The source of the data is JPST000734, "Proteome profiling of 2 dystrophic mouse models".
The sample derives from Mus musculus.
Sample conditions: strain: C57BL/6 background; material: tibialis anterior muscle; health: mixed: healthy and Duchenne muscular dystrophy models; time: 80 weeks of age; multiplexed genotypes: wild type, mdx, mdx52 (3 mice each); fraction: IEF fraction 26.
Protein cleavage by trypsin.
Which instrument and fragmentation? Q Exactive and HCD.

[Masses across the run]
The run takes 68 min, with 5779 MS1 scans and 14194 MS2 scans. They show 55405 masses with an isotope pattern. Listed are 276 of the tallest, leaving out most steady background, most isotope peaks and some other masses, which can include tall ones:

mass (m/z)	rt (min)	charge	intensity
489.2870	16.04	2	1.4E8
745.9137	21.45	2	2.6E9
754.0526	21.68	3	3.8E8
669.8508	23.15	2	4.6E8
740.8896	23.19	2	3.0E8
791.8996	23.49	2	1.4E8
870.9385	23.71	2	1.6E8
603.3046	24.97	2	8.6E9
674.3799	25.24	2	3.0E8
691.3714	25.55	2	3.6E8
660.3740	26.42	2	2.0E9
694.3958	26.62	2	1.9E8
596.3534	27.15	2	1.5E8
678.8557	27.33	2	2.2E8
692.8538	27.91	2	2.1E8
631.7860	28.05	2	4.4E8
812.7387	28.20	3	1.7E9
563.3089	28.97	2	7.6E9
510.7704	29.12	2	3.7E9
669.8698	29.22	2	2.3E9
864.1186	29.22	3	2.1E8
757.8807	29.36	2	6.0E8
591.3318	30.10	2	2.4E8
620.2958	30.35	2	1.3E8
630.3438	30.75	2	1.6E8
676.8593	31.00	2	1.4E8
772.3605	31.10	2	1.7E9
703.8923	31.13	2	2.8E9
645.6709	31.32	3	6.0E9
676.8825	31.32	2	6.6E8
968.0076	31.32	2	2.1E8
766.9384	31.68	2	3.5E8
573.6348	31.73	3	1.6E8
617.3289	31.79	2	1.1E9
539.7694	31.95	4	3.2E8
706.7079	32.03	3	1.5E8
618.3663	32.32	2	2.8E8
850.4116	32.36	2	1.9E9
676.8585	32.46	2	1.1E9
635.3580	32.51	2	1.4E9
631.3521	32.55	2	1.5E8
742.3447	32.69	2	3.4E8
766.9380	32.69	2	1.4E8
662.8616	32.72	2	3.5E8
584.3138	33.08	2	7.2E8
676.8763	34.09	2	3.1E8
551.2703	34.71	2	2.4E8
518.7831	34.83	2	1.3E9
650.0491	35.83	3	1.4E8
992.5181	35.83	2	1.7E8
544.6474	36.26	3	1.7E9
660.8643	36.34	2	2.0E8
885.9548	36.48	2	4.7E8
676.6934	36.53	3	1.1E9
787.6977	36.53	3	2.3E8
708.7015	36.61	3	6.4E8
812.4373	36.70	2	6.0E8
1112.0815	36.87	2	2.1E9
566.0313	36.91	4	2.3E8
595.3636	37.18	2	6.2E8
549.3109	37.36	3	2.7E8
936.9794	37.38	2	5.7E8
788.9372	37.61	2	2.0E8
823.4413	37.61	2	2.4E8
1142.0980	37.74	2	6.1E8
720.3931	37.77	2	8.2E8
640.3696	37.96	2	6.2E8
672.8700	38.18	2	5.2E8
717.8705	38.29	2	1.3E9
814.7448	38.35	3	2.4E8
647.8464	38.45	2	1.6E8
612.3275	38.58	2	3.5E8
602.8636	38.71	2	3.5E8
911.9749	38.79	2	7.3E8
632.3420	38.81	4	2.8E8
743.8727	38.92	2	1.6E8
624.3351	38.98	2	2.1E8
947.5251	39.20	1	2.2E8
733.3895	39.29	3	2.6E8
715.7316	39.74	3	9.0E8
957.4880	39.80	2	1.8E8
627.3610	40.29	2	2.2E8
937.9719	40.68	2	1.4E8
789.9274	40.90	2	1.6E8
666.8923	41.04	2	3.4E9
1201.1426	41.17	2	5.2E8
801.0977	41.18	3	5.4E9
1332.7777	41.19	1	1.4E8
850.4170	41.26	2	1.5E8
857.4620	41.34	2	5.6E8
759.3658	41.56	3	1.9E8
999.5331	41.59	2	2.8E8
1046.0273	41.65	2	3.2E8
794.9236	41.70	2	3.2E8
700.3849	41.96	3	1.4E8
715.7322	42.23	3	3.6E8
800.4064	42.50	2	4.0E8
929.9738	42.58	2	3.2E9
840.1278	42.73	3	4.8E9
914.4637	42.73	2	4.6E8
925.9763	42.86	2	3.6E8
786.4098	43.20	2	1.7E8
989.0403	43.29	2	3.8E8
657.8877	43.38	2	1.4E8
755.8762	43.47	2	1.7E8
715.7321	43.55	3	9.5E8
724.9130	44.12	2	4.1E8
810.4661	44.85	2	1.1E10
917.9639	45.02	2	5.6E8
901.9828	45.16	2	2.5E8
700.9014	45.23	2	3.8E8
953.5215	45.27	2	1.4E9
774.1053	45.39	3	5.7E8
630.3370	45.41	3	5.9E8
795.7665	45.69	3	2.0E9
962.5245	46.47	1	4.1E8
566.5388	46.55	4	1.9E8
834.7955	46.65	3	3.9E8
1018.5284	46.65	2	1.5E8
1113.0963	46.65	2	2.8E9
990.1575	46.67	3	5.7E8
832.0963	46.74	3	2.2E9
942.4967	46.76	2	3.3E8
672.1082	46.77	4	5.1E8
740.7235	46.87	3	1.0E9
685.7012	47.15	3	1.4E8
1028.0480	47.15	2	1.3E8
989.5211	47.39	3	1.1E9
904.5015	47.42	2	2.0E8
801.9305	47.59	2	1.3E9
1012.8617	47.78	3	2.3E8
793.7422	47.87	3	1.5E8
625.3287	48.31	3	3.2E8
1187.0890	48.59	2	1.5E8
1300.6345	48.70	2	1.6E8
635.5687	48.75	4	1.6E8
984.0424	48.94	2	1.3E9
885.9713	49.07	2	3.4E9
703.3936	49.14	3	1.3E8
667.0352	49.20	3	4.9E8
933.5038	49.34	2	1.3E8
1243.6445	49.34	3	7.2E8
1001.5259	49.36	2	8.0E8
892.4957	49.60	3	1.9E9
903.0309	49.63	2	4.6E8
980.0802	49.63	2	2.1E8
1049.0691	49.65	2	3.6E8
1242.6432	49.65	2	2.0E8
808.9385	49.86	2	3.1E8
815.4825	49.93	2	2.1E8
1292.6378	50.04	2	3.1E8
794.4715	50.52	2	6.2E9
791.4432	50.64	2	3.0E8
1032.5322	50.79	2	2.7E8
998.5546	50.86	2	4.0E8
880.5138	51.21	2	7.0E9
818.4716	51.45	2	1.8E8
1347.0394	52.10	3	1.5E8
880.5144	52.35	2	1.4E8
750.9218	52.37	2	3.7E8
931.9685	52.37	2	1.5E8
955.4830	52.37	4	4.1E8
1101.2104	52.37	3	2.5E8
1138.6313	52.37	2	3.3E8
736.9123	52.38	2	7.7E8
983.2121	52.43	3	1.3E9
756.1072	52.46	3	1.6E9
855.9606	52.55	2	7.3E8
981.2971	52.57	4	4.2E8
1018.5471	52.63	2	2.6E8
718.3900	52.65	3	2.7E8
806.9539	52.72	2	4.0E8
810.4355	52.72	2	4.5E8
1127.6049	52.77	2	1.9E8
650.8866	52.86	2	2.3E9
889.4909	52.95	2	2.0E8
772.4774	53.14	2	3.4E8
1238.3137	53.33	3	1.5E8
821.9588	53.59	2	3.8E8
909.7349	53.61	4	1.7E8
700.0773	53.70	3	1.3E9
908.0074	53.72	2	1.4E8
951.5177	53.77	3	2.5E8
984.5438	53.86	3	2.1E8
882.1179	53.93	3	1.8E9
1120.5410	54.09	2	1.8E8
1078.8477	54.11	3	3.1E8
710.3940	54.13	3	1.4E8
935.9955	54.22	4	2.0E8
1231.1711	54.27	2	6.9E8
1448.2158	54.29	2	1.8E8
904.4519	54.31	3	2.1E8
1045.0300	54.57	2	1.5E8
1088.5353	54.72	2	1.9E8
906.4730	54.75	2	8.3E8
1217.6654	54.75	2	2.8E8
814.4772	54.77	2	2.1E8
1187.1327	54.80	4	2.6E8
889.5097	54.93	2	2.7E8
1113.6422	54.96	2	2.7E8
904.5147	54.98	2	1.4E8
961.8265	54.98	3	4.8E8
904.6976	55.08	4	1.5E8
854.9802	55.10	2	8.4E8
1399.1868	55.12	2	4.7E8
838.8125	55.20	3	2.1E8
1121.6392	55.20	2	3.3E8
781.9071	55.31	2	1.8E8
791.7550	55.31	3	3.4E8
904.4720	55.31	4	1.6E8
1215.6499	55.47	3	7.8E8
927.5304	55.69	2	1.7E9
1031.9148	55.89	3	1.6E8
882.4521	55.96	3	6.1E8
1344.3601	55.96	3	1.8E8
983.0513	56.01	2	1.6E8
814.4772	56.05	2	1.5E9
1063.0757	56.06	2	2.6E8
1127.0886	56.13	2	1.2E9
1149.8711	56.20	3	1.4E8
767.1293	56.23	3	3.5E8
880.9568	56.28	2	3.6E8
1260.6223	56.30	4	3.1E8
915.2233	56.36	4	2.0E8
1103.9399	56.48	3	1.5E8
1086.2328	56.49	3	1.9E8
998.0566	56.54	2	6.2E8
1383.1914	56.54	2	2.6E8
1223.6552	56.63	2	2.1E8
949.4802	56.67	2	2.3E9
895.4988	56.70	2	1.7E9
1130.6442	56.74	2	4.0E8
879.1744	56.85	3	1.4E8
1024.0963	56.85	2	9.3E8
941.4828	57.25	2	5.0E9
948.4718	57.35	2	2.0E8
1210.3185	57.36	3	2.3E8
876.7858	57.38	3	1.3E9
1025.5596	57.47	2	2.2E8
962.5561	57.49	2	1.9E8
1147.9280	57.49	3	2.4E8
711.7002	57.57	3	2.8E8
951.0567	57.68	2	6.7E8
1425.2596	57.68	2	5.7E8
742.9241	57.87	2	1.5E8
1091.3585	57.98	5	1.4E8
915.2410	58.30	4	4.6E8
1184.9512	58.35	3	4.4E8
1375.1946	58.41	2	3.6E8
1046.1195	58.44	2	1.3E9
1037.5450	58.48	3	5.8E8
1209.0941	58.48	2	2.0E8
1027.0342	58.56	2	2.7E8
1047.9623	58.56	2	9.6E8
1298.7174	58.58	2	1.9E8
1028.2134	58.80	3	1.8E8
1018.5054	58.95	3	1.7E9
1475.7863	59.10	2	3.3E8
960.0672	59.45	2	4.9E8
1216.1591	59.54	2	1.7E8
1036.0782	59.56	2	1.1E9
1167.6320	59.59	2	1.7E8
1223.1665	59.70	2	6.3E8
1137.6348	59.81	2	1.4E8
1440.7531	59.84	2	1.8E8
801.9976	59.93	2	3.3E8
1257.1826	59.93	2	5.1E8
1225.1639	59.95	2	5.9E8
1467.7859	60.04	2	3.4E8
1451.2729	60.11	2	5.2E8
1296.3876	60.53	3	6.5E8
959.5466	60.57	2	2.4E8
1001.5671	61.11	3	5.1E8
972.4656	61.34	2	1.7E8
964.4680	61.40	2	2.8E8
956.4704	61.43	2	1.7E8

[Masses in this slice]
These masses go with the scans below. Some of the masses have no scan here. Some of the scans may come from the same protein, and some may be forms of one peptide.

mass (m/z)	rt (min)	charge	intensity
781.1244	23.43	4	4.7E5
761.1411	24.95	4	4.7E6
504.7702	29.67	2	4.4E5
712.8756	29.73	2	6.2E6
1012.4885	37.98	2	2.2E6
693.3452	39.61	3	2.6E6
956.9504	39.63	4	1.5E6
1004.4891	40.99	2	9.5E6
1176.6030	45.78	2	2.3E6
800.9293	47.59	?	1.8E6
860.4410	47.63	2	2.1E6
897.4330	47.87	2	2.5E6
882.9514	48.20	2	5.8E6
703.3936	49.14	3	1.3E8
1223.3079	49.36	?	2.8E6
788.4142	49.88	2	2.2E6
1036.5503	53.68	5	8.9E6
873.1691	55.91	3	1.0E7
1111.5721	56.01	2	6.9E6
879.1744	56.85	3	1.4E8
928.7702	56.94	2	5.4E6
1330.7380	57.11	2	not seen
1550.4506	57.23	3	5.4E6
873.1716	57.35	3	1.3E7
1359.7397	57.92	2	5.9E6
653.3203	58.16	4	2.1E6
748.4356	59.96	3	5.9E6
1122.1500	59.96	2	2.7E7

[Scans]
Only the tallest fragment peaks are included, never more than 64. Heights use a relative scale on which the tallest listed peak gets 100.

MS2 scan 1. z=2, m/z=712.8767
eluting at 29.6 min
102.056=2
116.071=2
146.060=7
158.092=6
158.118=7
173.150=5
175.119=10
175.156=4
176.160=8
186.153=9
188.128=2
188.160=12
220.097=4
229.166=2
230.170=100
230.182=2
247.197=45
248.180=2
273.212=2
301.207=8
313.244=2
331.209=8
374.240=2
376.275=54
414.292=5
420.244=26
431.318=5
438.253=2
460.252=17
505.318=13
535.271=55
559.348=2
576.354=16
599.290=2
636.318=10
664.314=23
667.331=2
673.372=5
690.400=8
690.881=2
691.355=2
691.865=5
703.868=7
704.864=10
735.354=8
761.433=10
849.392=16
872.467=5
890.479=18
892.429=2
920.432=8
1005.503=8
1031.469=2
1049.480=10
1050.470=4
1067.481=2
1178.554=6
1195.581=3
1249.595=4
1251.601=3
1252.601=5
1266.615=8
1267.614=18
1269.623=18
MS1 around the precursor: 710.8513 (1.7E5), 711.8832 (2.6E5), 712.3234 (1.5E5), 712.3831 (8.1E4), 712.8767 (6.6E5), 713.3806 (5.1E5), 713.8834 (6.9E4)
Peaks accounted for:
376.275 → y1+ +K(tmt)
505.318 → y2+ +E
576.354 → y3+ +A
690.400 → y4+ +N
761.433 → y5+ +A
890.479 → y6+ +E
1005.503 → y7+ +D
420.244 → b1+ +(tmt)-W(kyn)
535.271 → b2+ +D
664.314 → b3+ +E
735.354 → b4+ +A
849.392 → b5+ +N
920.432 → b6+ +A
1049.480 → b7+ +E
673.372 → y4-NH3+
872.467 → y6-H2O+
1031.469 → b7-H2O+
636.318 → a3+
703.868 → precursor-H2O++
102.056 → immonium E
230.170 → intact tag
Sequence: (tmt)-W(kyn)DEANAEK(tmt) [good, 90%]
Source protein: Oxysterol-binding protein 1 (Osbp, Q3B7Z2)

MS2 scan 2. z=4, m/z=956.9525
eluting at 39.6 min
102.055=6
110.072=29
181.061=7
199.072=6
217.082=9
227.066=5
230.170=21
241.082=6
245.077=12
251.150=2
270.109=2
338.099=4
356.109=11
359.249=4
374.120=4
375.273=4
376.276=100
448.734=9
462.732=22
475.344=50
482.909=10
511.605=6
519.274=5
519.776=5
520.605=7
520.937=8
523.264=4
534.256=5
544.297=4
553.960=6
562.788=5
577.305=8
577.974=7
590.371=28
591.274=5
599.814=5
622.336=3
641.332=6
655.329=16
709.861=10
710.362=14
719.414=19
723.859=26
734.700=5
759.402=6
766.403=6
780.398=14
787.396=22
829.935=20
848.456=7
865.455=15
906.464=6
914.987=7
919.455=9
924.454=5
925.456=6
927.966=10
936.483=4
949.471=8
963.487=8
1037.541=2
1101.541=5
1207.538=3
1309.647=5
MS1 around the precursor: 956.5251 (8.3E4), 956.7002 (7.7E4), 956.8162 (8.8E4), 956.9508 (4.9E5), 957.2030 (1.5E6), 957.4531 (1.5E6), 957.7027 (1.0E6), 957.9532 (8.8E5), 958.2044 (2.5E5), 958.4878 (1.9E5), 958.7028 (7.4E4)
Peaks accounted for:
376.276 → y1+ +K(tmt)
475.344 → y2+ +V
590.371 → y3+ +D
719.414 → y4+ +E
848.456 → y5+ +E
963.487 → y6+ +D
534.256 → b3+ +(tmt)-C(cam)GS
591.274 → b4+ +G
787.396 → b6+ +PV
924.454 → b7+ +H
462.732 → b7++
1037.541 → b8+ +I
519.274 → b8++
562.788 → b9++ +S
1309.647 → b11+ +GQ
655.329 → b11++
723.859 → b12++ +H
482.909 → b12+++
780.398 → b13++ +L
520.605 → b13+++
829.935 → b14++ +V
865.455 → b15++ +A
577.305 → b15+++
914.987 → b16++ +V
1101.541 → b19++ +EED
734.700 → b19+++
359.249 → y1-NH3+
759.402 → a6+
199.072 → ES-H2O internal
217.082 → ES internal
227.066 → ED-H2O internal
245.077 → ED internal
251.150 → HI internal
356.109 → EED-H2O internal
374.120 → EED internal
102.055 → immonium E
110.072 → immonium H
230.170 → intact tag
519.776 → b8++ iso1
520.937 → b13+++ iso1
Sequence: (tmt)-C(cam)GSGPVHISGQHLVAVEEDAESEDEDEEDVK(tmt) [firm, 99%]
Source protein: Nucleophosmin (Npm1, Q61937)

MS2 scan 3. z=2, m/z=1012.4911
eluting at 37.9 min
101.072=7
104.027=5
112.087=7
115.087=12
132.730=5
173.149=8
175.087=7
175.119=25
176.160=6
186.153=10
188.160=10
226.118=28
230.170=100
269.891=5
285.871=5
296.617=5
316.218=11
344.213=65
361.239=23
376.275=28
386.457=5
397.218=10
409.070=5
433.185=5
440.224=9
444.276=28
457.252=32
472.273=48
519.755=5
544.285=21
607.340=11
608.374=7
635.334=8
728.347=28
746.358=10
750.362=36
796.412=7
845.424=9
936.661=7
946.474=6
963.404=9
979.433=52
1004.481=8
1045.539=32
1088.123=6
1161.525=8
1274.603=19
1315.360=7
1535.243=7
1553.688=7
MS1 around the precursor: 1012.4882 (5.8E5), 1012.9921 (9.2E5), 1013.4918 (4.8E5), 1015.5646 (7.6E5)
Peaks accounted for:
175.119 → y1+ +R
457.252 → y4+ +PQG
544.285 → y5+ +S
746.358 → y6+ +W(ox)
845.424 → y7+ +V
946.474 → y8+ +T
1045.539 → y9+ +V
1274.603 → y11+ +ND
344.213 → b1+ +(tmt)-N
472.273 → b2+ +Q
635.334 → b3+ +Y
750.362 → b4+ +D
979.433 → b6+ +ND
440.224 → y4-NH3+
728.347 → y6-H2O+
1161.525 → b8-H2O+
316.218 → a1+
444.276 → a2+
607.340 → a3+
226.118 → PQ internal
101.072 → immonium Q
112.087 → immonium R-NH3
230.170 → intact tag
Sequence: (tmt)-NQYDNDVTVW(ox)SPQGR [good, 90%]
Source protein: Proteasome subunit alpha type-1 (Psma1, Q9R1P4)

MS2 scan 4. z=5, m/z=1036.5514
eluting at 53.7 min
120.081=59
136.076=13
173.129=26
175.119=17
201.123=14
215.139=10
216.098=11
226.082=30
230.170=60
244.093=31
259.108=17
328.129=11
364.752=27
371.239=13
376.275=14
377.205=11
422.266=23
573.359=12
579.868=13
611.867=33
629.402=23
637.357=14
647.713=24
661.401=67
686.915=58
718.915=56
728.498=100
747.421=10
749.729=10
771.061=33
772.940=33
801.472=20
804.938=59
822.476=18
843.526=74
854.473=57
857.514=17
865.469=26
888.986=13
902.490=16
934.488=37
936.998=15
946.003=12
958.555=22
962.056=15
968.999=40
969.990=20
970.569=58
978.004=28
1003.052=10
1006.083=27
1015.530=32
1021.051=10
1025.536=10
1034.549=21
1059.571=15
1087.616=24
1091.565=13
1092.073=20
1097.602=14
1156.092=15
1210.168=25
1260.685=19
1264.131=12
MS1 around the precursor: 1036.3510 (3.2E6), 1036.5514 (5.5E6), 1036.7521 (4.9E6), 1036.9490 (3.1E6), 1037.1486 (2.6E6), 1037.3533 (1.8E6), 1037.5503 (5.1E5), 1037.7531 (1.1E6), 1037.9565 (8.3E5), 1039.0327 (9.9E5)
Peaks accounted for:
175.119 → y1+ +R
371.239 → y3+ +PV
728.498 → y4+ +K(tmt)
364.752 → y4++
843.526 → y5+ +D
422.266 → y5++
958.555 → y6+ +N(deam)
857.514 → y11++
970.569 → y13++ +PE
1006.083 → y14++ +A
1087.616 → y15++ +Y
1210.168 → y18++ +GST
1260.685 → y19++ +T
377.205 → b1+ +(tmt)-M(ox)
637.357 → b3+ +FI
865.469 → b5+ +ID
611.867 → b6++ +K(tmt)
661.401 → b7++ +V
718.915 → b8++ +D
747.421 → b9++ +G
804.938 → b10++ +D
854.473 → b11++ +V
934.488 → b12++ +C(cam)
978.004 → b13++ +S
1034.549 → b14++ +L
1091.565 → b15++ +N
1156.092 → b16++ +E
962.056 → y13-NH3++
573.359 → b3-CH4SO+
801.472 → b5-CH4SO+
968.999 → b13-H2O++
1025.536 → b14-H2O++
1264.131 → b18-H2O++
173.129 → SL-CO internal
201.123 → SL internal
215.139 → IT internal
216.098 → NE-CO internal
226.082 → NE-H2O internal
244.093 → NE internal
120.081 → immonium F
136.076 → immonium Y
230.170 → intact tag
1092.073 → b15++ iso1
Sequence: (tmt)-M(ox)FIIDK(tmt)VDGDVC(cam)SLNEFSITGSTYAPEGEVLK(tmt)N(deam)DK(tmt)PVR picked at isotope +1 [good, 90%]
Source protein: Sarcoplasmic/endoplasmic reticulum calcium ATPase 1 (Atp2a1, Q8R429)

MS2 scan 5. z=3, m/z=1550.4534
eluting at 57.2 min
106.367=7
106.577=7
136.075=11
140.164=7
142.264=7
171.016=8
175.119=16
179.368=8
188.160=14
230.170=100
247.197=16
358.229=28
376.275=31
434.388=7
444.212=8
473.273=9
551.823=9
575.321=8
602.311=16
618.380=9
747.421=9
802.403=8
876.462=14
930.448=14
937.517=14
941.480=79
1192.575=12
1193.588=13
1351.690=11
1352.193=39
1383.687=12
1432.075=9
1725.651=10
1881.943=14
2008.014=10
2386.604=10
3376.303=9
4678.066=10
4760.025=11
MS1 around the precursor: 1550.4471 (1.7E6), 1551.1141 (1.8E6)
Peaks accounted for: -
Sequence: no confident match

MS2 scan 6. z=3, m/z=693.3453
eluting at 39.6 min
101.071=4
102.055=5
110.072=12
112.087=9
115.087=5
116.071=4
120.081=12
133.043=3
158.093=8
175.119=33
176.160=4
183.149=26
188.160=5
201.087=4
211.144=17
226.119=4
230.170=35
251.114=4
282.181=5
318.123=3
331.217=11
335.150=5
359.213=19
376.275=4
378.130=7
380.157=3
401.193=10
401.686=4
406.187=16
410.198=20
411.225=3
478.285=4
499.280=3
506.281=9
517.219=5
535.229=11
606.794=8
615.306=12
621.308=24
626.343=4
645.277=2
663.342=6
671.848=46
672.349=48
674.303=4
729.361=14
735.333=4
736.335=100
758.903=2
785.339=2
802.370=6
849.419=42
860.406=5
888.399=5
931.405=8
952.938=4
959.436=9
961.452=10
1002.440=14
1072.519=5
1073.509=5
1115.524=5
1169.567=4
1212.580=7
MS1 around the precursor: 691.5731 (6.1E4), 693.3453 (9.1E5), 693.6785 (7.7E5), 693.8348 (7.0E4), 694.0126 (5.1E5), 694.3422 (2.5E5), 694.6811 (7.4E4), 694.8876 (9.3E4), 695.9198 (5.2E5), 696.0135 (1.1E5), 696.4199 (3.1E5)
Peaks accounted for:
175.119 → y1+ +R
335.150 → y2+ +C(cam)
406.187 → y3+ +A
535.229 → y4+ +E
410.198 → y6++ +QR
615.306 → y10++
671.848 → y11++ +L
729.361 → y12++ +D
860.406 → y14++ +FD
359.213 → b1+ +(tmt)-E
506.281 → b2+ +F
621.308 → b3+ +D
736.335 → b4+ +D
849.419 → b5+ +L
158.093 → y1-NH3+
318.123 → y2-NH3+
517.219 → y4-H2O+
674.303 → y5-NH3+
401.193 → y6-H2O++
401.686 → y6-NH3++
931.405 → y7-NH3+
1002.440 → y8-NH3+
1115.524 → y9-NH3+
1212.580 → y10-NH3+
606.794 → y10-NH3++
663.342 → y11-NH3++
331.217 → a1+
478.285 → a2+
183.149 → LP-CO internal
201.087 → AE internal
211.144 → LP internal
282.181 → PLA internal
378.130 → FDD internal
411.225 → PLAE internal
101.071 → immonium Q
102.055 → immonium E
112.087 → immonium R-NH3
120.081 → immonium F
133.043 → immonium C(cam)
230.170 → intact tag
672.349 → y11++ iso1
Sequence: (tmt)-EFDDLPLAEQREAC(cam)R [firm, 99%]
Source protein: Sarcoplasmic/endoplasmic reticulum calcium ATPase 1 (Atp2a1, Q8R429)

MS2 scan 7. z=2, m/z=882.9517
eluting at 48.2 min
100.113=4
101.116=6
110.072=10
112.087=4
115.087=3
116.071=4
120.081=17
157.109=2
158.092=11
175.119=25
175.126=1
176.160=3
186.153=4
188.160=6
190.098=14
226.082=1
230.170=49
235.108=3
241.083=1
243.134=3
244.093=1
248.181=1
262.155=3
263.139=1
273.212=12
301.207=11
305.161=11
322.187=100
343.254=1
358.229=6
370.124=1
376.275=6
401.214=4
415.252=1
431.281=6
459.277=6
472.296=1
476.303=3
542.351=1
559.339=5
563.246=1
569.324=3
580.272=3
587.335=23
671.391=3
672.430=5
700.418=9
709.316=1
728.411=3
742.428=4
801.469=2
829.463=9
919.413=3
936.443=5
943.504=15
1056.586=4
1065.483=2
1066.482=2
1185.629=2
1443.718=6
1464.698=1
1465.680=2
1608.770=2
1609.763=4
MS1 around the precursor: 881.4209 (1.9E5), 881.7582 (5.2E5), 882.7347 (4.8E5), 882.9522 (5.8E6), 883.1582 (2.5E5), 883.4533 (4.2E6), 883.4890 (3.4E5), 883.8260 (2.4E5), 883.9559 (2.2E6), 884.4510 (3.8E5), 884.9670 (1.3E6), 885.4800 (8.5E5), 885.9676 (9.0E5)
Peaks accounted for: -
Sequence: none found

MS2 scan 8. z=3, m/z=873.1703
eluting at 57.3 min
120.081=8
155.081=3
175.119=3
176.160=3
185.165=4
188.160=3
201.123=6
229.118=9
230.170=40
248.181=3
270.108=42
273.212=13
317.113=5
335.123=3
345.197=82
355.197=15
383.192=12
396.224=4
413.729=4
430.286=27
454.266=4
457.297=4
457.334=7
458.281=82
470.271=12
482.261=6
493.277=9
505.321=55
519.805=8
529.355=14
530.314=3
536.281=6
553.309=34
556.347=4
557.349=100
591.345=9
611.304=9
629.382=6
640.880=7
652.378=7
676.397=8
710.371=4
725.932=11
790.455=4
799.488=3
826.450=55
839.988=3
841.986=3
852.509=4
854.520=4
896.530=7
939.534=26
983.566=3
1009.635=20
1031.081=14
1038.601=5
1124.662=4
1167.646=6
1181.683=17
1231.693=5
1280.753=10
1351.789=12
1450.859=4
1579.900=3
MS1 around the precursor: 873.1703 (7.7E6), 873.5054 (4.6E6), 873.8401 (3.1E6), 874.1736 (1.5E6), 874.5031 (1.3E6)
Peaks accounted for:
175.119 → y1+ +R
553.309 → y5+
652.378 → y6+ +V
1009.635 → y7+ +K(tmt)
505.321 → y7++
1124.662 → y8+ +D
1181.683 → y9+ +G
591.345 → y9++
1280.753 → y10+ +V
640.880 → y10++
1351.789 → y11+ +A
676.397 → y11++
1450.859 → y12+ +V
725.932 → y12++
1579.900 → y13+ +E
790.455 → y13++
839.988 → y14++ +V
896.530 → y15++ +I
1031.081 → y18++ +PGD
345.197 → b1+ +(tmt)-D
458.281 → b2+ +I
557.349 → b3+ +V
826.450 → b6+ +PGD
939.534 → b7+ +I
1038.601 → b8+ +V
1167.646 → b9+ +E
983.566 → b15++
536.281 → y5-NH3+
430.286 → a2+
529.355 → a3+
155.081 → PG internal
201.123 → DI-CO internal
229.118 → DI internal
270.108 → PGD internal
383.192 → PGDI internal
457.334 → K(tmt)V internal
482.261 → PGDIV internal
530.314 → GDK(tmt) internal
611.304 → PGDIVE internal
629.382 → VGDK(tmt) internal
230.170 → intact tag
Sequence: (tmt)-DIVPGDIVEVAVGDK(tmt)VPAD(-h2o)IR [fair, 65%] or (tmt)-DIVPGDIVEVAVGDK(tmt)VPAD(-h2o)LR [speculative, 20%]
Mass alone cannot separate the I and L versions.
Source protein: Sarcoplasmic/endoplasmic reticulum calcium ATPase 1 (Atp2a1, Q8R429) (or a close relative)

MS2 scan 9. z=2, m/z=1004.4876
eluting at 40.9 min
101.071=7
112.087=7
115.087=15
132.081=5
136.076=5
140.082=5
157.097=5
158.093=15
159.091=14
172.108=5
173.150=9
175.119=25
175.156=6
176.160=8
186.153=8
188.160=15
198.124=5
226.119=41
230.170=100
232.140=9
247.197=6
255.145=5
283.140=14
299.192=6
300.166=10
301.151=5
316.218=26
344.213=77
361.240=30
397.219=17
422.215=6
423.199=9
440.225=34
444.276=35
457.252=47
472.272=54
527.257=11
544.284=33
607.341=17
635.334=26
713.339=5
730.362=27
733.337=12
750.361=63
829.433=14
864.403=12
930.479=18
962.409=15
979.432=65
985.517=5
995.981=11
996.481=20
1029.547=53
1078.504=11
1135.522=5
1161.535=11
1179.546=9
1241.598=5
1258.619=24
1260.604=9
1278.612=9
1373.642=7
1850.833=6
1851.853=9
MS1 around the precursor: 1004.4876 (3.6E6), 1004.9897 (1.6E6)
Relative to scan 3, the neutral mass is about 16.01 Da lighter. Recurring here: that scan's b1+, b2+, b3+, b4+, b6+, y1+, y4+ and y5+. Shifted by that mass: that scan's y6+ to 730.362, y7+ to 829.433, y8+ to 930.479, y9+ to 1029.547, y11+ to 1258.619.
Peaks accounted for:
175.119 → y1+ +R
232.140 → y2+ +G
457.252 → y4+ +PQ
544.284 → y5+ +S
730.362 → y6+ +W
829.433 → y7+ +V
930.479 → y8+ +T
1029.547 → y9+ +V
1258.619 → y11+ +ND
1373.642 → y12+ +D
344.213 → b1+ +(tmt)-N
472.272 → b2+ +Q
635.334 → b3+ +Y
750.361 → b4+ +D
864.403 → b5+ +N
979.432 → b6+ +D
1078.504 → b7+ +V
1179.546 → b8+ +T
1278.612 → b9+ +V
158.093 → y1-NH3+
440.225 → y4-NH3+
527.257 → y5-NH3+
713.339 → y6-NH3+
1241.598 → y11-NH3+
733.337 → b4-NH3+
962.409 → b6-NH3+
1161.535 → b8-H2O+
1260.604 → b9-H2O+
316.218 → a1+
444.276 → a2+
607.341 → a3+
995.981 → precursor-NH3++
198.124 → PQ-CO internal
226.119 → PQ internal
283.140 → PQG internal
101.071 → immonium Q
112.087 → immonium R-NH3
136.076 → immonium Y
159.091 → immonium W
230.170 → intact tag
996.481 → precursor-NH3++ iso1
Sequence: (tmt)-NQYDNDVTVWSPQGR [firm, 99%]
Source protein: Proteasome subunit alpha type-1 (Psma1, Q9R1P4)

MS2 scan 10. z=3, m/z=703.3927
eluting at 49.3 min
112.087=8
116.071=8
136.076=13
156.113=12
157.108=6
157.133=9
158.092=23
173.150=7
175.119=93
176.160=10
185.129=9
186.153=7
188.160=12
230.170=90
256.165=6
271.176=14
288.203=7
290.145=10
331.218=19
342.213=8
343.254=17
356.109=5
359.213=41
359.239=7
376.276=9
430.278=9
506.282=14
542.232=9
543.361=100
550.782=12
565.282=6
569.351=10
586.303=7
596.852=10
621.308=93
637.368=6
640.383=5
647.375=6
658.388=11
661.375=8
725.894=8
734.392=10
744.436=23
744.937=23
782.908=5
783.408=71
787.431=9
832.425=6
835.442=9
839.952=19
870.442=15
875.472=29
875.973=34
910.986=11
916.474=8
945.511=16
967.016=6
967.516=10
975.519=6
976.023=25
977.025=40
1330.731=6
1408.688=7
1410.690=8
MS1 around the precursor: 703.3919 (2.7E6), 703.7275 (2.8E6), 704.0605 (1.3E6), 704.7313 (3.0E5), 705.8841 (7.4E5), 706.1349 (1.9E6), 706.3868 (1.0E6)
Peaks accounted for:
175.119 → y1+ +R
288.203 → y2+ +L
359.239 → y3+ +A
430.278 → y4+ +A
543.361 → y5+ +L
658.388 → y6+ +D
787.431 → y7+ +E
916.474 → y8+ +E
637.368 → y9++ +K(tmt)
744.436 → y11++ +LT
359.213 → b1+ +(tmt)-E
506.282 → b2+ +F
621.308 → b3+ +D
734.392 → b4+ +L
835.442 → b5+ +T
596.852 → b6++ +K(tmt)
661.375 → b7++ +E
725.894 → b8++ +E
783.408 → b9++ +D
839.952 → b10++ +L
875.472 → b11++ +A
910.986 → b12++ +A
157.108 → y1-H2O+
158.092 → y1-NH3+
271.176 → y2-NH3+
342.213 → y3-NH3+
640.383 → y6-H2O+
331.218 → a1+
157.133 → LA-CO internal
185.129 → LA internal
256.165 → LAA internal
112.087 → immonium R-NH3
230.170 → intact tag
744.937 → y11++ iso1
875.973 → b11++ iso1
Sequence: (tmt)-EFDLTK(tmt)EEDLAALR [firm, 99%]
Source protein: Dynamin-like GTPase OPA1, mitochondrial (Opa1, P58281)

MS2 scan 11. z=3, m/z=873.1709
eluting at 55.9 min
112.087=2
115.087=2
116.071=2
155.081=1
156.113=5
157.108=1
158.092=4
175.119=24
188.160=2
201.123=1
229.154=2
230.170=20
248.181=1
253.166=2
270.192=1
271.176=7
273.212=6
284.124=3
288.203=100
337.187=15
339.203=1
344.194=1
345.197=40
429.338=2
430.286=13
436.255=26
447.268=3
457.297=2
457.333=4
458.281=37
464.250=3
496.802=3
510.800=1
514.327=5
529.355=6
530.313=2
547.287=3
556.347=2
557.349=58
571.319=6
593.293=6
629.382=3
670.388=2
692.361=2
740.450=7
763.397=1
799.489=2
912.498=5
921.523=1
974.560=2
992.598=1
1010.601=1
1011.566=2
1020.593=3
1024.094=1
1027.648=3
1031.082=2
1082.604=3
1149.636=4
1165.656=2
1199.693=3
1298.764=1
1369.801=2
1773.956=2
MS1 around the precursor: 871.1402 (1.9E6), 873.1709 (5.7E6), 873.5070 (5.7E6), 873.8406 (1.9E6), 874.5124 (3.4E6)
Peaks accounted for:
175.119 → y1+ +R
288.203 → y2+ +I
571.319 → y5+ +PAD
670.388 → y6+ +V
1027.648 → y7+ +K(tmt)
514.327 → y7++
1199.693 → y9+ +GD
1298.764 → y10+ +V
1369.801 → y11+ +A
1031.082 → y18++
345.197 → b1+ +(tmt)-D
458.281 → b2+ +I
557.349 → b3+ +V
921.523 → b7+
1020.593 → b8+ +V
1149.636 → b9+ +E
974.560 → b15++
1024.094 → b16++ +V
1165.656 → b19++ +PAD
157.108 → y1-H2O+
158.092 → y1-NH3+
270.192 → y2-H2O+
271.176 → y2-NH3+
430.286 → a2+
529.355 → a3+
992.598 → a8+
155.081 → PG internal
284.124 → PAD internal
429.338 → K(tmt)V-CO internal
457.333 → K(tmt)V internal
464.250 → PGD(-h2o)IV internal
530.313 → GDK(tmt) internal
593.293 → PGD(-h2o)IVE internal
629.382 → VGDK(tmt) internal
112.087 → immonium R-NH3
230.170 → intact tag
Sequence: (tmt)-DIVPGD(-h2o)IVEVAVGDK(tmt)VPADIR [fair, 65%] or (tmt)-DIVPGD(-h2o)IVEVAVGDK(tmt)VPADLR [speculative, 20%]
Mass alone cannot separate the I and L versions.
Source protein: Sarcoplasmic/endoplasmic reticulum calcium ATPase 1 (Atp2a1, Q8R429) (or a close relative)

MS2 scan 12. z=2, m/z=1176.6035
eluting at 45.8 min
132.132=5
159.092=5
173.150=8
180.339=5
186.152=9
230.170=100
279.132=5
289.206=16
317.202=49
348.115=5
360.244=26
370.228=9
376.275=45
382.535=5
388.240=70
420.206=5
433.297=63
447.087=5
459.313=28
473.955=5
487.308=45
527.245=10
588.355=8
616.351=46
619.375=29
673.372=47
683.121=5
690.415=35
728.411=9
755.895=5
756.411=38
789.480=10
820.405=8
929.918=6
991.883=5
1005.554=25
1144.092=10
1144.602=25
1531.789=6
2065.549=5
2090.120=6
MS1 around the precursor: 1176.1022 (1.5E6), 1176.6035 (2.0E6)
Peaks accounted for:
376.275 → y1+ +K(tmt)
433.297 → y2+ +G
619.375 → y3+ +W
690.415 → y4+ +A
789.480 → y5+ +V
1005.554 → y7+ +SE
1531.789 → y12+
317.202 → b1+ +(tmt)-S
388.240 → b2+ +A
487.308 → b3+ +V
616.351 → b4+ +E
673.372 → b5+ +G
820.405 → b6+ +M(ox)
370.228 → b2-H2O+
756.411 → b6-CH4SO+
289.206 → a1+
360.244 → a2+
459.313 → a3+
588.355 → a4+
527.245 → PSNLD internal
159.092 → immonium W
230.170 → intact tag
Sequence: (tmt)-SAVEGM(ox)PSNLDSEVAWGK(tmt) picked at isotope +1 [firm, 99%]
Source protein: Dystrophin (Dmd, P11531)

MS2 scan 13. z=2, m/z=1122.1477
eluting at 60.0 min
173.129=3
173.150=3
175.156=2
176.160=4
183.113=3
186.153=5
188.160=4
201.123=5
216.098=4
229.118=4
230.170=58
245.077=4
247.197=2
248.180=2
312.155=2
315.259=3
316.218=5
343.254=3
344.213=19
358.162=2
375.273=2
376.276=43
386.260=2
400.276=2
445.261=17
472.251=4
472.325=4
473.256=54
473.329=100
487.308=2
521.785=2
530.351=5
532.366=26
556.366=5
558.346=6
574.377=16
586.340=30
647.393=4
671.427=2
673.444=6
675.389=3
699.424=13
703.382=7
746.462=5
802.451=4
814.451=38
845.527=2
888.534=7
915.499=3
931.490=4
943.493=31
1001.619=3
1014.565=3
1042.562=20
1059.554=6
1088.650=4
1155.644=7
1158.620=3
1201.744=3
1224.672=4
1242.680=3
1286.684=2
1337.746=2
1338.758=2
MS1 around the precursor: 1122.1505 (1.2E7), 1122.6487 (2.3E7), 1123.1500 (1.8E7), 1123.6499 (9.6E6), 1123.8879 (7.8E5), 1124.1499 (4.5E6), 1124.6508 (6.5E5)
Peaks accounted for:
376.276 → y1+ +K(tmt)
473.329 → y2+ +P
574.377 → y3+ +T
673.444 → y4+ +V
888.534 → y6+ +SQ
1001.619 → y7+ +L
1088.650 → y8+ +S
1201.744 → y9+ +I
344.213 → b1+ +(tmt)-N
473.256 → b2+ +E
586.340 → b3+ +I
699.424 → b4+ +L
814.451 → b5+ +D
943.493 → b6+ +E
1042.562 → b7+ +V
1155.644 → b8+ +I
1242.680 → b9+ +S
556.366 → y3-H2O+
1224.672 → b9-H2O+
1337.746 → b10-H2O+
316.218 → a1+
445.261 → a2+
558.346 → a3+
671.427 → a4+
915.499 → a6+
1014.565 → a7+
173.129 → IS-CO internal
183.113 → IS-H2O internal
201.123 → IS internal
216.098 → SQ internal
229.118 → LD internal
245.077 → DE internal
358.162 → LDE internal
230.170 → intact tag
1338.758 → b10-H2O+ iso1
Sequence: (tmt)-NEILDEVISLSQVTPK(tmt) [firm, 99%]
Source protein: Dynamin-like GTPase OPA1, mitochondrial (Opa1, P58281)

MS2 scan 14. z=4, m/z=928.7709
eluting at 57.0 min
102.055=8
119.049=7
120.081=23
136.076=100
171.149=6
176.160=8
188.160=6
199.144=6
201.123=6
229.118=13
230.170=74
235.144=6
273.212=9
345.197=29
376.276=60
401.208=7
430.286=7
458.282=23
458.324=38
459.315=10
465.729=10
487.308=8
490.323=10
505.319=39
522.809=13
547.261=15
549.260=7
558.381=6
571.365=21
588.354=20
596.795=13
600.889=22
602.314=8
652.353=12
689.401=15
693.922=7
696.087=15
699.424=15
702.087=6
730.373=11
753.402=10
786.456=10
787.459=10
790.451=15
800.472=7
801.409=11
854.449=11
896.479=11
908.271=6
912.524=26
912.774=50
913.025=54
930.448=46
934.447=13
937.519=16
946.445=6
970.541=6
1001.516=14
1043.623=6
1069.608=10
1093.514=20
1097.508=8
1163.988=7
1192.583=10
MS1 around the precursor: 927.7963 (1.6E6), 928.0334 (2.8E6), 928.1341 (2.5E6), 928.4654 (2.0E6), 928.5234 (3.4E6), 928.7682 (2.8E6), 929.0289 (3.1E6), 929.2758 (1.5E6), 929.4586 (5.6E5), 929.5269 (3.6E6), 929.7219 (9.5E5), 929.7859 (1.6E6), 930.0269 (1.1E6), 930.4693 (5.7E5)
Peaks accounted for:
376.276 → y1+ +K(tmt)
490.323 → y4++ +K(tmt)VM(ox)
345.197 → b1+ +(tmt)-D
458.282 → b2+ +L
571.365 → b3+ +L
699.424 → b4+ +Q
800.472 → b5+ +T
459.315 → y2-CH4SO+
558.381 → y3-CH4SO+
458.324 → y4-CH4SO++
430.286 → a2+
912.524 → precursor-CH4SO++++
102.055 → immonium E
120.081 → immonium F
230.170 → intact tag
912.774 → precursor-CH4SO++++ iso1
913.025 → precursor-CH4SO++++ iso2
Sequence: (tmt)-DLLQTELSGFLDVQK(tmt)DADAVDK(tmt)VM(ox)K(tmt) picked at isotope +1 [tentative, 50%] or (tmt)-DLLQTELSGFLDVQ(deam)K(tmt)DADAVDK(tmt)VM(ox)K(tmt) [speculative, 30%]
The 1 Da shift has two readings: isotope or deamidation.
Source protein: Protein S100 (S100a1, Q91V77), if the peptide is right

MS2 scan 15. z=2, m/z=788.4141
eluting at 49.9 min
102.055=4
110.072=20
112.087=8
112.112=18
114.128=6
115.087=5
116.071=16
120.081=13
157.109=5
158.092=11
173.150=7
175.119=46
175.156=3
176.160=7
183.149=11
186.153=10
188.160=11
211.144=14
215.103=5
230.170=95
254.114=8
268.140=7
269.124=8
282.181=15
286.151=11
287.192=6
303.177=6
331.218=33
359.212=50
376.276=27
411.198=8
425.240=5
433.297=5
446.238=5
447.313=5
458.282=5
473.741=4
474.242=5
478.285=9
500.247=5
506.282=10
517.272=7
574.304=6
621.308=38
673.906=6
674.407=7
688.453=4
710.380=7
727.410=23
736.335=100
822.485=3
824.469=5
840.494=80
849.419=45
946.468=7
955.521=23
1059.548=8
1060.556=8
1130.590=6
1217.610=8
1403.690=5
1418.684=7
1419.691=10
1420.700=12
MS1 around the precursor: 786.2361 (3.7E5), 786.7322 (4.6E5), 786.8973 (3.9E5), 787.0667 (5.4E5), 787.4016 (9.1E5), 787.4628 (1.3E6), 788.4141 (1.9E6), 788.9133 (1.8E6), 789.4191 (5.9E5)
Relative to scan 6, this peptide measures about 502.20 Da lighter. Shared peaks include that scan's b1+, b2+, b3+, b4+, b5+ and y1+.
Peaks accounted for:
175.119 → y1+ +R
303.177 → y2+ +Q
446.238 → y3+ +E(me)
517.272 → y4+ +A
727.410 → y6+ +PL
840.494 → y7+ +L
955.521 → y8+ +D
1217.610 → y10+ +FD
359.212 → b1+ +(tmt)-E
506.282 → b2+ +F
621.308 → b3+ +D
736.335 → b4+ +D
849.419 → b5+ +L
946.468 → b6+ +P
1059.548 → b7+ +L
1130.590 → b8+ +A
157.109 → y1-H2O+
158.092 → y1-NH3+
286.151 → y2-NH3+
500.247 → y4-NH3+
710.380 → y6-NH3+
822.485 → y7-H2O+
331.218 → a1+
478.285 → a2+
183.149 → LP-CO internal
211.144 → LP internal
215.103 → AE(me) internal
282.181 → PLA internal
425.240 → PLAE(me) internal
102.055 → immonium E
112.087 → immonium R-NH3
120.081 → immonium F
230.170 → intact tag
1060.556 → b7+ iso1
Sequence: (tmt)-EFDDLPLAE(me)QR [good, 90%]
Source protein: Sarcoplasmic/endoplasmic reticulum calcium ATPase 1 (Atp2a1, Q8R429)

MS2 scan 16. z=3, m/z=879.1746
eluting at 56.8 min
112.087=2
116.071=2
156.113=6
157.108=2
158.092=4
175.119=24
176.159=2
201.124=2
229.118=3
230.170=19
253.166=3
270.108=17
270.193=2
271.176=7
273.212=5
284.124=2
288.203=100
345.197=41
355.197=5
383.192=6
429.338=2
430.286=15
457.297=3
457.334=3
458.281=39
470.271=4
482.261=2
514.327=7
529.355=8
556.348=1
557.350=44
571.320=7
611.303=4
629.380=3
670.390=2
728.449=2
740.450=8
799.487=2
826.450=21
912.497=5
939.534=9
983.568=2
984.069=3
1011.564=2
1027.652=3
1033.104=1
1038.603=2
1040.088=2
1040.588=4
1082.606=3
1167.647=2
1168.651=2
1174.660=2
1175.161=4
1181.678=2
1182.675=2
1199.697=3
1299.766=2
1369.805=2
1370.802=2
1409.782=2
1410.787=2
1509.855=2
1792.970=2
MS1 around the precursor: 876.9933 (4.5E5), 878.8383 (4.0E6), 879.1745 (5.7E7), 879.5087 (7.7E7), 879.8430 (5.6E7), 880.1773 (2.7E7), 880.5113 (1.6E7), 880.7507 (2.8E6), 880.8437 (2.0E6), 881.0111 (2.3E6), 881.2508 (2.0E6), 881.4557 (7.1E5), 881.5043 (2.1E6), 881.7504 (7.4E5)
Peaks accounted for:
175.119 → y1+ +R
288.203 → y2+ +I
571.320 → y5+ +PAD
670.390 → y6+ +V
1027.652 → y7+ +K(tmt)
514.327 → y7++
1199.697 → y9+ +GD
1369.805 → y11+ +AV
1040.088 → y18++
345.197 → b1+ +(tmt)-D
458.281 → b2+ +I
557.350 → b3+ +V
826.450 → b6+ +PGD
939.534 → b7+ +I
1038.603 → b8+ +V
1167.647 → b9+ +E
983.568 → b15++
1033.104 → b16++ +V
1174.660 → b19++ +PAD
157.108 → y1-H2O+
158.092 → y1-NH3+
270.193 → y2-H2O+
271.176 → y2-NH3+
1181.678 → y9-H2O+
1182.675 → y9-NH3+
430.286 → a2+
529.355 → a3+
201.124 → DI-CO internal
229.118 → DI internal
270.108 → PGD internal
284.124 → PAD internal
383.192 → PGDI internal
429.338 → K(tmt)V-CO internal
457.334 → K(tmt)V internal
482.261 → PGDIV internal
611.303 → PGDIVE internal
629.380 → VGDK(tmt) internal
112.087 → immonium R-NH3
230.170 → intact tag
984.069 → b15++ iso1
1040.588 → y18++ iso1
1168.651 → b9+ iso1
1175.161 → b19++ iso1
1370.802 → y11+ iso1
Sequence: (tmt)-DIVPGDIVEVAVGDK(tmt)VPADIR [fair, 70%] or (tmt)-DIVPGDIVEVAVGDK(tmt)VPADLR [speculative, 30%]
Mass alone cannot separate the I and L versions.
Source protein: Sarcoplasmic/endoplasmic reticulum calcium ATPase 1 (Atp2a1, Q8R429) (or a close relative)

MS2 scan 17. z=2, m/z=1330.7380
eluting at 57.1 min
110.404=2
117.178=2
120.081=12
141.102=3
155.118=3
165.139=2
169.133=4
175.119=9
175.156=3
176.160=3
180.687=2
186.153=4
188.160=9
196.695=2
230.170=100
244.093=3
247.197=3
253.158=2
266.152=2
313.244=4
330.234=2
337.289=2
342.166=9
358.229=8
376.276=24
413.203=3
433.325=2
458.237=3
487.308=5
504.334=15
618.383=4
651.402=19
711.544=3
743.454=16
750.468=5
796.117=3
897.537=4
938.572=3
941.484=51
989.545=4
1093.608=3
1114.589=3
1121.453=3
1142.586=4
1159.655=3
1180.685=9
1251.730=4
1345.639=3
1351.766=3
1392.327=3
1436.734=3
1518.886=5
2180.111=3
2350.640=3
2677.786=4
Peaks accounted for:
376.276 → y1+ +K(tmt)
504.334 → y2+ +Q
651.402 → y3+ +F
750.468 → y4+ +V
897.537 → y5+ +F
1180.685 → y8+ +PSV
1251.730 → y9+ +A
1518.886 → y12+ +PAV
938.572 → y13++ +K(tmt)
342.166 → b3+ +(ac)-ADL
413.203 → b4+ +A
1142.586 → b8+
487.308 → y2-NH3+
1114.589 → a8+
120.081 → immonium F
230.170 → intact tag
Sequence: (ac)-ADLANEEK(tmt)PAVAPSVFVFQK(tmt) [firm, 99%]
Source protein: Ran-binding protein 3 (Ranbp3, Q9CT10)

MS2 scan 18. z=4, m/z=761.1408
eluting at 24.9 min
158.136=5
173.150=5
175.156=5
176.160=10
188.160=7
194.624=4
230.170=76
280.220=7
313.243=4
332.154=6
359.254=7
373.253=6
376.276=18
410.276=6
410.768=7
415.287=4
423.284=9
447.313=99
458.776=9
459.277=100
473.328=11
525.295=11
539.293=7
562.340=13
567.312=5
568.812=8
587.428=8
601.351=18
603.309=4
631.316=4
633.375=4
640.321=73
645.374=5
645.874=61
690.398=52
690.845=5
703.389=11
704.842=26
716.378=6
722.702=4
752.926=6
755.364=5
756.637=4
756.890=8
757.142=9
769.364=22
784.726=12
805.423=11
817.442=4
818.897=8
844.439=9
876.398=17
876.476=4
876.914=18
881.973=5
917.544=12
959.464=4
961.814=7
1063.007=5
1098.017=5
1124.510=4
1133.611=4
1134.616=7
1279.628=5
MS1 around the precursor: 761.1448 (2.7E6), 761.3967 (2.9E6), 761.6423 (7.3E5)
Peaks accounted for:
376.276 → y1+ +K(tmt)
447.313 → y2+ +A
562.340 → y3+ +D
633.375 → y4+ +A
690.398 → y5+ +G
805.423 → y6+ +D
645.874 → y9++ +GK(tmt)A
703.389 → y10++ +D
752.926 → y11++ +V
817.442 → y12++ +E
881.973 → y13++ +E
1063.007 → y16++ +C(cam)SD
587.428 → b1+ +(tmt)-K(tmt)
373.253 → b3++ +GT
917.544 → b5+ +GD
459.277 → b5++
539.293 → b6++ +C(cam)
1279.628 → b8+ +SD
640.321 → b8++
704.842 → b9++ +E
769.364 → b10++ +E
818.897 → b11++ +V
722.702 → b14+++ +DGK(tmt)
784.726 → b16+++ +AD
359.254 → y1-NH3+
631.316 → b8-H2O++
756.637 → precursor-H2O++++
756.890 → precursor-NH3++++
415.287 → GK(tmt) internal
601.351 → DGK(tmt)A internal
230.170 → intact tag
757.142 → precursor-NH3++++ iso1
Sequence: (tmt)-K(tmt)GTGDC(cam)SDEEVDGK(tmt)ADGADAK(tmt) [firm, 99%]
Source protein: Myosin-9 (Myh9, Q8VDD5)

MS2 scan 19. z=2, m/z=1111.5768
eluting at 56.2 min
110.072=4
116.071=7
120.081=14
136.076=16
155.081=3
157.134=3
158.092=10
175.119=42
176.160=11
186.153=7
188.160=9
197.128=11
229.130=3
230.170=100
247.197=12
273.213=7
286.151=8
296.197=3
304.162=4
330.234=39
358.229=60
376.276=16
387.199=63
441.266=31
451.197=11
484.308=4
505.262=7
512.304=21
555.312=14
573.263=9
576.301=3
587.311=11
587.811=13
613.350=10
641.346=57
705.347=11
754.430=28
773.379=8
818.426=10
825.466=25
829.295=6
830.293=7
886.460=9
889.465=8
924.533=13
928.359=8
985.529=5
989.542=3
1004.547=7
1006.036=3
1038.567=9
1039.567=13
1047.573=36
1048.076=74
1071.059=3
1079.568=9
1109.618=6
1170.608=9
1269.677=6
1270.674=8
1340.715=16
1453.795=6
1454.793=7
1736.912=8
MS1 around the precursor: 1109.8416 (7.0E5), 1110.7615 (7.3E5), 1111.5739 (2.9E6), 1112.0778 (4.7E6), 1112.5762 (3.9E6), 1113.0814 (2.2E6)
Peaks accounted for:
175.119 → y1+ +R
304.162 → y2+ +E
451.197 → y3+ +M(ox)
358.229 → b1+ +(tmt)-Q
505.262 → b2+ +M(ox)
576.301 → b3+ +A
705.347 → b4+ +E
818.426 → b5+ +I
889.465 → b6+ +A
158.092 → y1-NH3+
286.151 → y2-H2O+
387.199 → y3-CH4SO+
573.263 → y5-CH4SO+
773.379 → y7-CH4SO+
886.460 → y8-CH4SO+
985.529 → y9-CH4SO+
1170.608 → y11-CH4SO+
1269.677 → y12-CH4SO+
1340.715 → y13-CH4SO+
1453.795 → y14-CH4SO+
441.266 → b2-CH4SO+
512.304 → b3-CH4SO+
641.346 → b4-CH4SO+
754.430 → b5-CH4SO+
825.466 → b6-CH4SO+
924.533 → b7-CH4SO+
1109.618 → b9-CH4SO+
330.234 → a1+
1079.568 → precursor-CH4SO++
230.170 → intact tag
1270.674 → y12-CH4SO+ iso1
1454.793 → y14-CH4SO+ iso1
Sequence: (tmt)-QM(ox)AEIAVNAVLTVADM(ox)ER [firm, 99%]
Source protein: T-complex protein 1 subunit epsilon (Cct5, P80316)

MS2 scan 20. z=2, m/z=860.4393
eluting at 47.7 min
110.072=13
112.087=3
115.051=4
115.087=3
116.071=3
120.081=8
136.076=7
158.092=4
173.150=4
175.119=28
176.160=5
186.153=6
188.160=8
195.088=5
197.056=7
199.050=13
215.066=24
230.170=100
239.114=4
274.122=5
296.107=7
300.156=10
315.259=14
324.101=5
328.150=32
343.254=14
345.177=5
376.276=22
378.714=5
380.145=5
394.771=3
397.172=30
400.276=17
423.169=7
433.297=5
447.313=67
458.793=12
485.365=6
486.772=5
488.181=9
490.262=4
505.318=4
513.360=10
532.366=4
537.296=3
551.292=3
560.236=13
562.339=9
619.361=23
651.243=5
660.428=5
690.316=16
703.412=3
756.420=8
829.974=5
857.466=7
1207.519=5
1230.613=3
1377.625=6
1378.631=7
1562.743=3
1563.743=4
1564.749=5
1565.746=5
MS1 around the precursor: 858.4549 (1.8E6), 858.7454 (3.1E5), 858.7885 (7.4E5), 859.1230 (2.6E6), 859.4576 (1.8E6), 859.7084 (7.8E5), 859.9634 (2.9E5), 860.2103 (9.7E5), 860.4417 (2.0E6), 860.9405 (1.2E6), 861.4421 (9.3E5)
Peaks accounted for:
175.119 → y1+ +R
490.262 → y4+ +VTD
1207.519 → y10+
1377.625 → y12+ +GI
343.254 → b1+ +(tmt)-I
400.276 → b2+ +G
513.360 → b3+ +I
660.428 → b4+ +F
1230.613 → b9+
158.092 → y1-NH3+
315.259 → a1+
485.365 → a3+
112.087 → immonium R-NH3
120.081 → immonium F
230.170 → intact tag
1378.631 → y12+ iso1
Sequence: (tmt)-IGIFS(-h2o)ENEEVTDR [tentative, 50%] or (tmt)-IGIFSE(-h2o)NEEVTDR [speculative, 25%] or (tmt)-IGIFSENE(-h2o)EVTDR [speculative, 10%]
The peaks do not settle the modification site.
Source protein: Sarcoplasmic/endoplasmic reticulum calcium ATPase 1 (Atp2a1, Q8R429)

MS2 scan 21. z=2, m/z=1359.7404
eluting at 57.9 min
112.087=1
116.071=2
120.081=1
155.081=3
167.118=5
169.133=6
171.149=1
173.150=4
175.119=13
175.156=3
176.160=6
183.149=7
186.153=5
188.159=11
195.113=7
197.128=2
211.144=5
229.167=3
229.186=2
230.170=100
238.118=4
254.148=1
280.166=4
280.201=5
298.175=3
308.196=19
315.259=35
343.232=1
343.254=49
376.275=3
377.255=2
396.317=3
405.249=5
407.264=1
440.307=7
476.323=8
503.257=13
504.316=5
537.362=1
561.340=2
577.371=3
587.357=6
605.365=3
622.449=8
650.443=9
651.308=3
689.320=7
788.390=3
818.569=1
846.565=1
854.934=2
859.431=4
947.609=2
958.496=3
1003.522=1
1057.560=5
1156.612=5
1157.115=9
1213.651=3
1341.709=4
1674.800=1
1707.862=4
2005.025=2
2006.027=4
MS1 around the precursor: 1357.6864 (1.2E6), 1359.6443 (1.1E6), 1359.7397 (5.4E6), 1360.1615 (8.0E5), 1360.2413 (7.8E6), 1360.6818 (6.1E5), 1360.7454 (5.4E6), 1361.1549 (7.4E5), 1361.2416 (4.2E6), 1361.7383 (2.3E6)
Peaks accounted for:
175.119 → y1+ +R
503.257 → y5+
689.320 → y7+ +GE
788.390 → y8+ +V
859.431 → y9+ +A
958.496 → y10+ +V
1057.560 → y11+ +V
1213.651 → y13+ +GV
1341.709 → y15+ +GA
1674.800 → y18+ +GM(ox)E
343.254 → b1+ +(tmt)-L
440.307 → b2+ +P
537.362 → b3+ +P
650.443 → b4+ +L
846.565 → b6+ +PV
947.609 → b7+ +T
1707.862 → y19-CH4SO+
2005.025 → y22-CH4SO+
315.259 → a1+
622.449 → a4+
818.569 → a6+
280.166 → PVT-H2O internal
298.175 → PVT internal
308.196 → PPL internal
405.249 → PPLP internal
407.264 → PLPV internal
504.316 → PPLPV internal
605.365 → PPLPVT internal
112.087 → immonium R-NH3
230.170 → intact tag
2006.027 → y22-CH4SO+ iso1
Sequence: (tmt)-LPPLPVTPGM(ox)EGAGVVVAVGEGVGDR [firm, 99%]
Source protein: Synaptic vesicle membrane protein VAT-1 homolog (Vat1, Q62465)

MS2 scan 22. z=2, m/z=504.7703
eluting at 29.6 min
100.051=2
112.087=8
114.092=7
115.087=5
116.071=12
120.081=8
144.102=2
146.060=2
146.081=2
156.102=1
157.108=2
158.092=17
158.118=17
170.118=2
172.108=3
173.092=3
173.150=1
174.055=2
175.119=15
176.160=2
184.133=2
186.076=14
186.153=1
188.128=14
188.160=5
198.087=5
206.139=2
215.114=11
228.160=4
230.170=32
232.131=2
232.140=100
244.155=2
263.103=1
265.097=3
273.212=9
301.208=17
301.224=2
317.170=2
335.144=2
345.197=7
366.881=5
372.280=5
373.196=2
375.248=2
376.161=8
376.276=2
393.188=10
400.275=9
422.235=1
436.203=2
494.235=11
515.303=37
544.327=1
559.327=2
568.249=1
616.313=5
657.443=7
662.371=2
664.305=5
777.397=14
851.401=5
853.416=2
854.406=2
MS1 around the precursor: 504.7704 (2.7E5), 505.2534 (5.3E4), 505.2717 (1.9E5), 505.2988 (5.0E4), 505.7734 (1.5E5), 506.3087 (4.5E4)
Peaks accounted for:
175.119 → y1+ +R
232.140 → y2+ +G
494.235 → y4+ +FD
301.208 → b1+ +(tmt)-A
400.275 → b2+ +V
515.303 → b3+ +D
662.371 → b4+ +F
777.397 → b5+ +D
157.108 → y1-H2O+
158.092 → y1-NH3+
215.114 → y2-NH3+
273.212 → a1+
372.280 → a2+
263.103 → DF internal
112.087 → immonium R-NH3
120.081 → immonium F
230.170 → intact tag
Sequence: (tmt)-AVDFDGR [good, 95%]
Source protein: Bromodomain PHD finger transcription factor (Bptf, A2A654)

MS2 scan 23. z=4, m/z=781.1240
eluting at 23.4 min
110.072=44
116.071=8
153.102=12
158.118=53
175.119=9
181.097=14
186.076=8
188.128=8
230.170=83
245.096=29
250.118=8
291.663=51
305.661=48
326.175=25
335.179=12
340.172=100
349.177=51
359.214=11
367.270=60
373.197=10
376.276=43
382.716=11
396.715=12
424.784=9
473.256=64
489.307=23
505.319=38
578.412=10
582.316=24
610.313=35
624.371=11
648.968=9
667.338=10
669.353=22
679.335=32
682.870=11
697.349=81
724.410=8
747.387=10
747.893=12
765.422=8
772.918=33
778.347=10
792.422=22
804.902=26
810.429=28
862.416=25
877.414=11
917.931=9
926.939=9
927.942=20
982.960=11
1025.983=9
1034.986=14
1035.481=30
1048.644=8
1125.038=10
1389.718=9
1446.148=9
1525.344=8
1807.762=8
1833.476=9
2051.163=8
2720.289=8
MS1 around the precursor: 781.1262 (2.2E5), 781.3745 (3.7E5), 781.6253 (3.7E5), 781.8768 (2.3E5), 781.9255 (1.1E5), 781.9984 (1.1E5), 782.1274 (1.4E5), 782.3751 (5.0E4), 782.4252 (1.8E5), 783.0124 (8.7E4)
Peaks accounted for:
376.276 → y1+ +K(tmt)
505.319 → y2+ +E
489.307 → y4++ +K(tmt)D
682.870 → y7++ +EEE
747.387 → y8++ +E
804.902 → y9++ +D
862.416 → y10++ +D
926.939 → y11++ +E
359.214 → b1+ +(tmt)-E
473.256 → b3+ +GG
610.313 → b4+ +H
305.661 → b4++
697.349 → b5+ +S
349.177 → b5++
810.429 → b6+ +L
917.931 → y11-H2O++
1025.983 → y13-NH3++
679.335 → b5-H2O+
340.172 → b5-H2O++
792.422 → b6-H2O+
396.715 → b6-H2O++
582.316 → a4+
669.353 → a5+
245.096 → PM(ox) internal
110.072 → immonium H
230.170 → intact tag
747.893 → y8++ iso1
Sequence: (tmt)-EGGHSLPM(ox)SQEDDEEEEK(tmt)DEK(tmt) [firm, 99%]
Source protein: Histidine rich calcium binding protein (Hrc, G5E8J6)

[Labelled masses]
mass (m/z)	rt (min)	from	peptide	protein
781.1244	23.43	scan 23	(tmt)-EGGHSLPM(ox)SQEDDEEEEK(tmt)DEK(tmt)	Hrc
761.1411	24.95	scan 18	(tmt)-K(tmt)GTGDC(cam)SDEEVDGK(tmt)ADGADAK(tmt)	Myh9
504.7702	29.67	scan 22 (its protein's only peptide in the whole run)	(tmt)-AVDFDGR	Bptf (rests on one peptide)
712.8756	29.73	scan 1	(tmt)-W(kyn)DEANAEK(tmt)	Osbp
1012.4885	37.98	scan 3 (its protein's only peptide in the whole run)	(tmt)-NQYDNDVTVW(ox)SPQGR	Psma1 (rests on one peptide)
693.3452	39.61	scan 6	(tmt)-EFDDLPLAEQREAC(cam)R	Atp2a1
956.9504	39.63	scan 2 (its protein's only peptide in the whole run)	(tmt)-C(cam)GSGPVHISGQHLVAVEEDAESEDEDEEDVK(tmt)	Npm1 (rests on one peptide)
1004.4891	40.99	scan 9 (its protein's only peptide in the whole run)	(tmt)-NQYDNDVTVWSPQGR	Psma1 (rests on one peptide)
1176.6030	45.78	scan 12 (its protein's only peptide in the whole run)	(tmt)-SAVEGM(ox)PSNLDSEVAWGK(tmt) picked at isotope +1	Dmd (rests on one peptide)
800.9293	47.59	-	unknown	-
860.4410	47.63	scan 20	(tmt)-IGIFS(-h2o)ENEEVTDR (site uncertain)	Atp2a1
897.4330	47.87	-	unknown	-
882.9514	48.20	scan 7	unknown	-
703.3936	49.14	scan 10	(tmt)-EFDLTK(tmt)EEDLAALR	Opa1
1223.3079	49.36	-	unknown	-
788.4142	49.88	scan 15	(tmt)-EFDDLPLAE(me)QR	Atp2a1
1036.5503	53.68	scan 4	(tmt)-M(ox)FIIDK(tmt)VDGDVC(cam)SLNEFSITGSTYAPEGEVLK(tmt)N(deam)DK(tmt)PVR picked at isotope +1	Atp2a1
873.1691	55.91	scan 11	(tmt)-DIVPGD(-h2o)IVEVAVGDK(tmt)VPADIR (I or L uncertain)	Atp2a1 (or a close relative)
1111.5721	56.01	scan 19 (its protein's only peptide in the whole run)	(tmt)-QM(ox)AEIAVNAVLTVADM(ox)ER	Cct5 (rests on one peptide)
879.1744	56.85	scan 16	(tmt)-DIVPGDIVEVAVGDK(tmt)VPADIR (I or L uncertain)	Atp2a1 (or a close relative)
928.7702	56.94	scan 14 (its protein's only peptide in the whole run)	(tmt)-DLLQTELSGFLDVQK(tmt)DADAVDK(tmt)VM(ox)K(tmt) picked at isotope +1 (only a guess)	S100a1, if the peptide is right (rests on one peptide)
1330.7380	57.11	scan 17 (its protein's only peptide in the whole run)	(ac)-ADLANEEK(tmt)PAVAPSVFVFQK(tmt)	Ranbp3 (rests on one peptide)
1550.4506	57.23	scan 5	unknown	-
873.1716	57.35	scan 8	(tmt)-DIVPGDIVEVAVGDK(tmt)VPAD(-h2o)IR (I or L uncertain)	Atp2a1 (or a close relative)
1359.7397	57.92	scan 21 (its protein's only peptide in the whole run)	(tmt)-LPPLPVTPGM(ox)EGAGVVVAVGEGVGDR	Vat1 (rests on one peptide)
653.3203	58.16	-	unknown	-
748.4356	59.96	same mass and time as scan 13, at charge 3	(tmt)-NEILDEVISLSQVTPK(tmt)	Opa1
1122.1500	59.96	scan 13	(tmt)-NEILDEVISLSQVTPK(tmt)	Opa1

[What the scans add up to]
- Scans 4, 6, 8, 11, 15, 16 and 20: 5 peptides of Sarcoplasmic/endoplasmic reticulum calcium ATPase 1 (Atp2a1, Q8R429). These scans cover residues 144-164, 366-403, 639-651 and 657-671 of its 994 residues. 1 of the peptides could also come from a close relative.
- Scans 10 and 13: 2 peptides of Dynamin-like GTPase OPA1, mitochondrial (Opa1, P58281). These scans cover residues 347-360 and 599-614 of its 960 residues.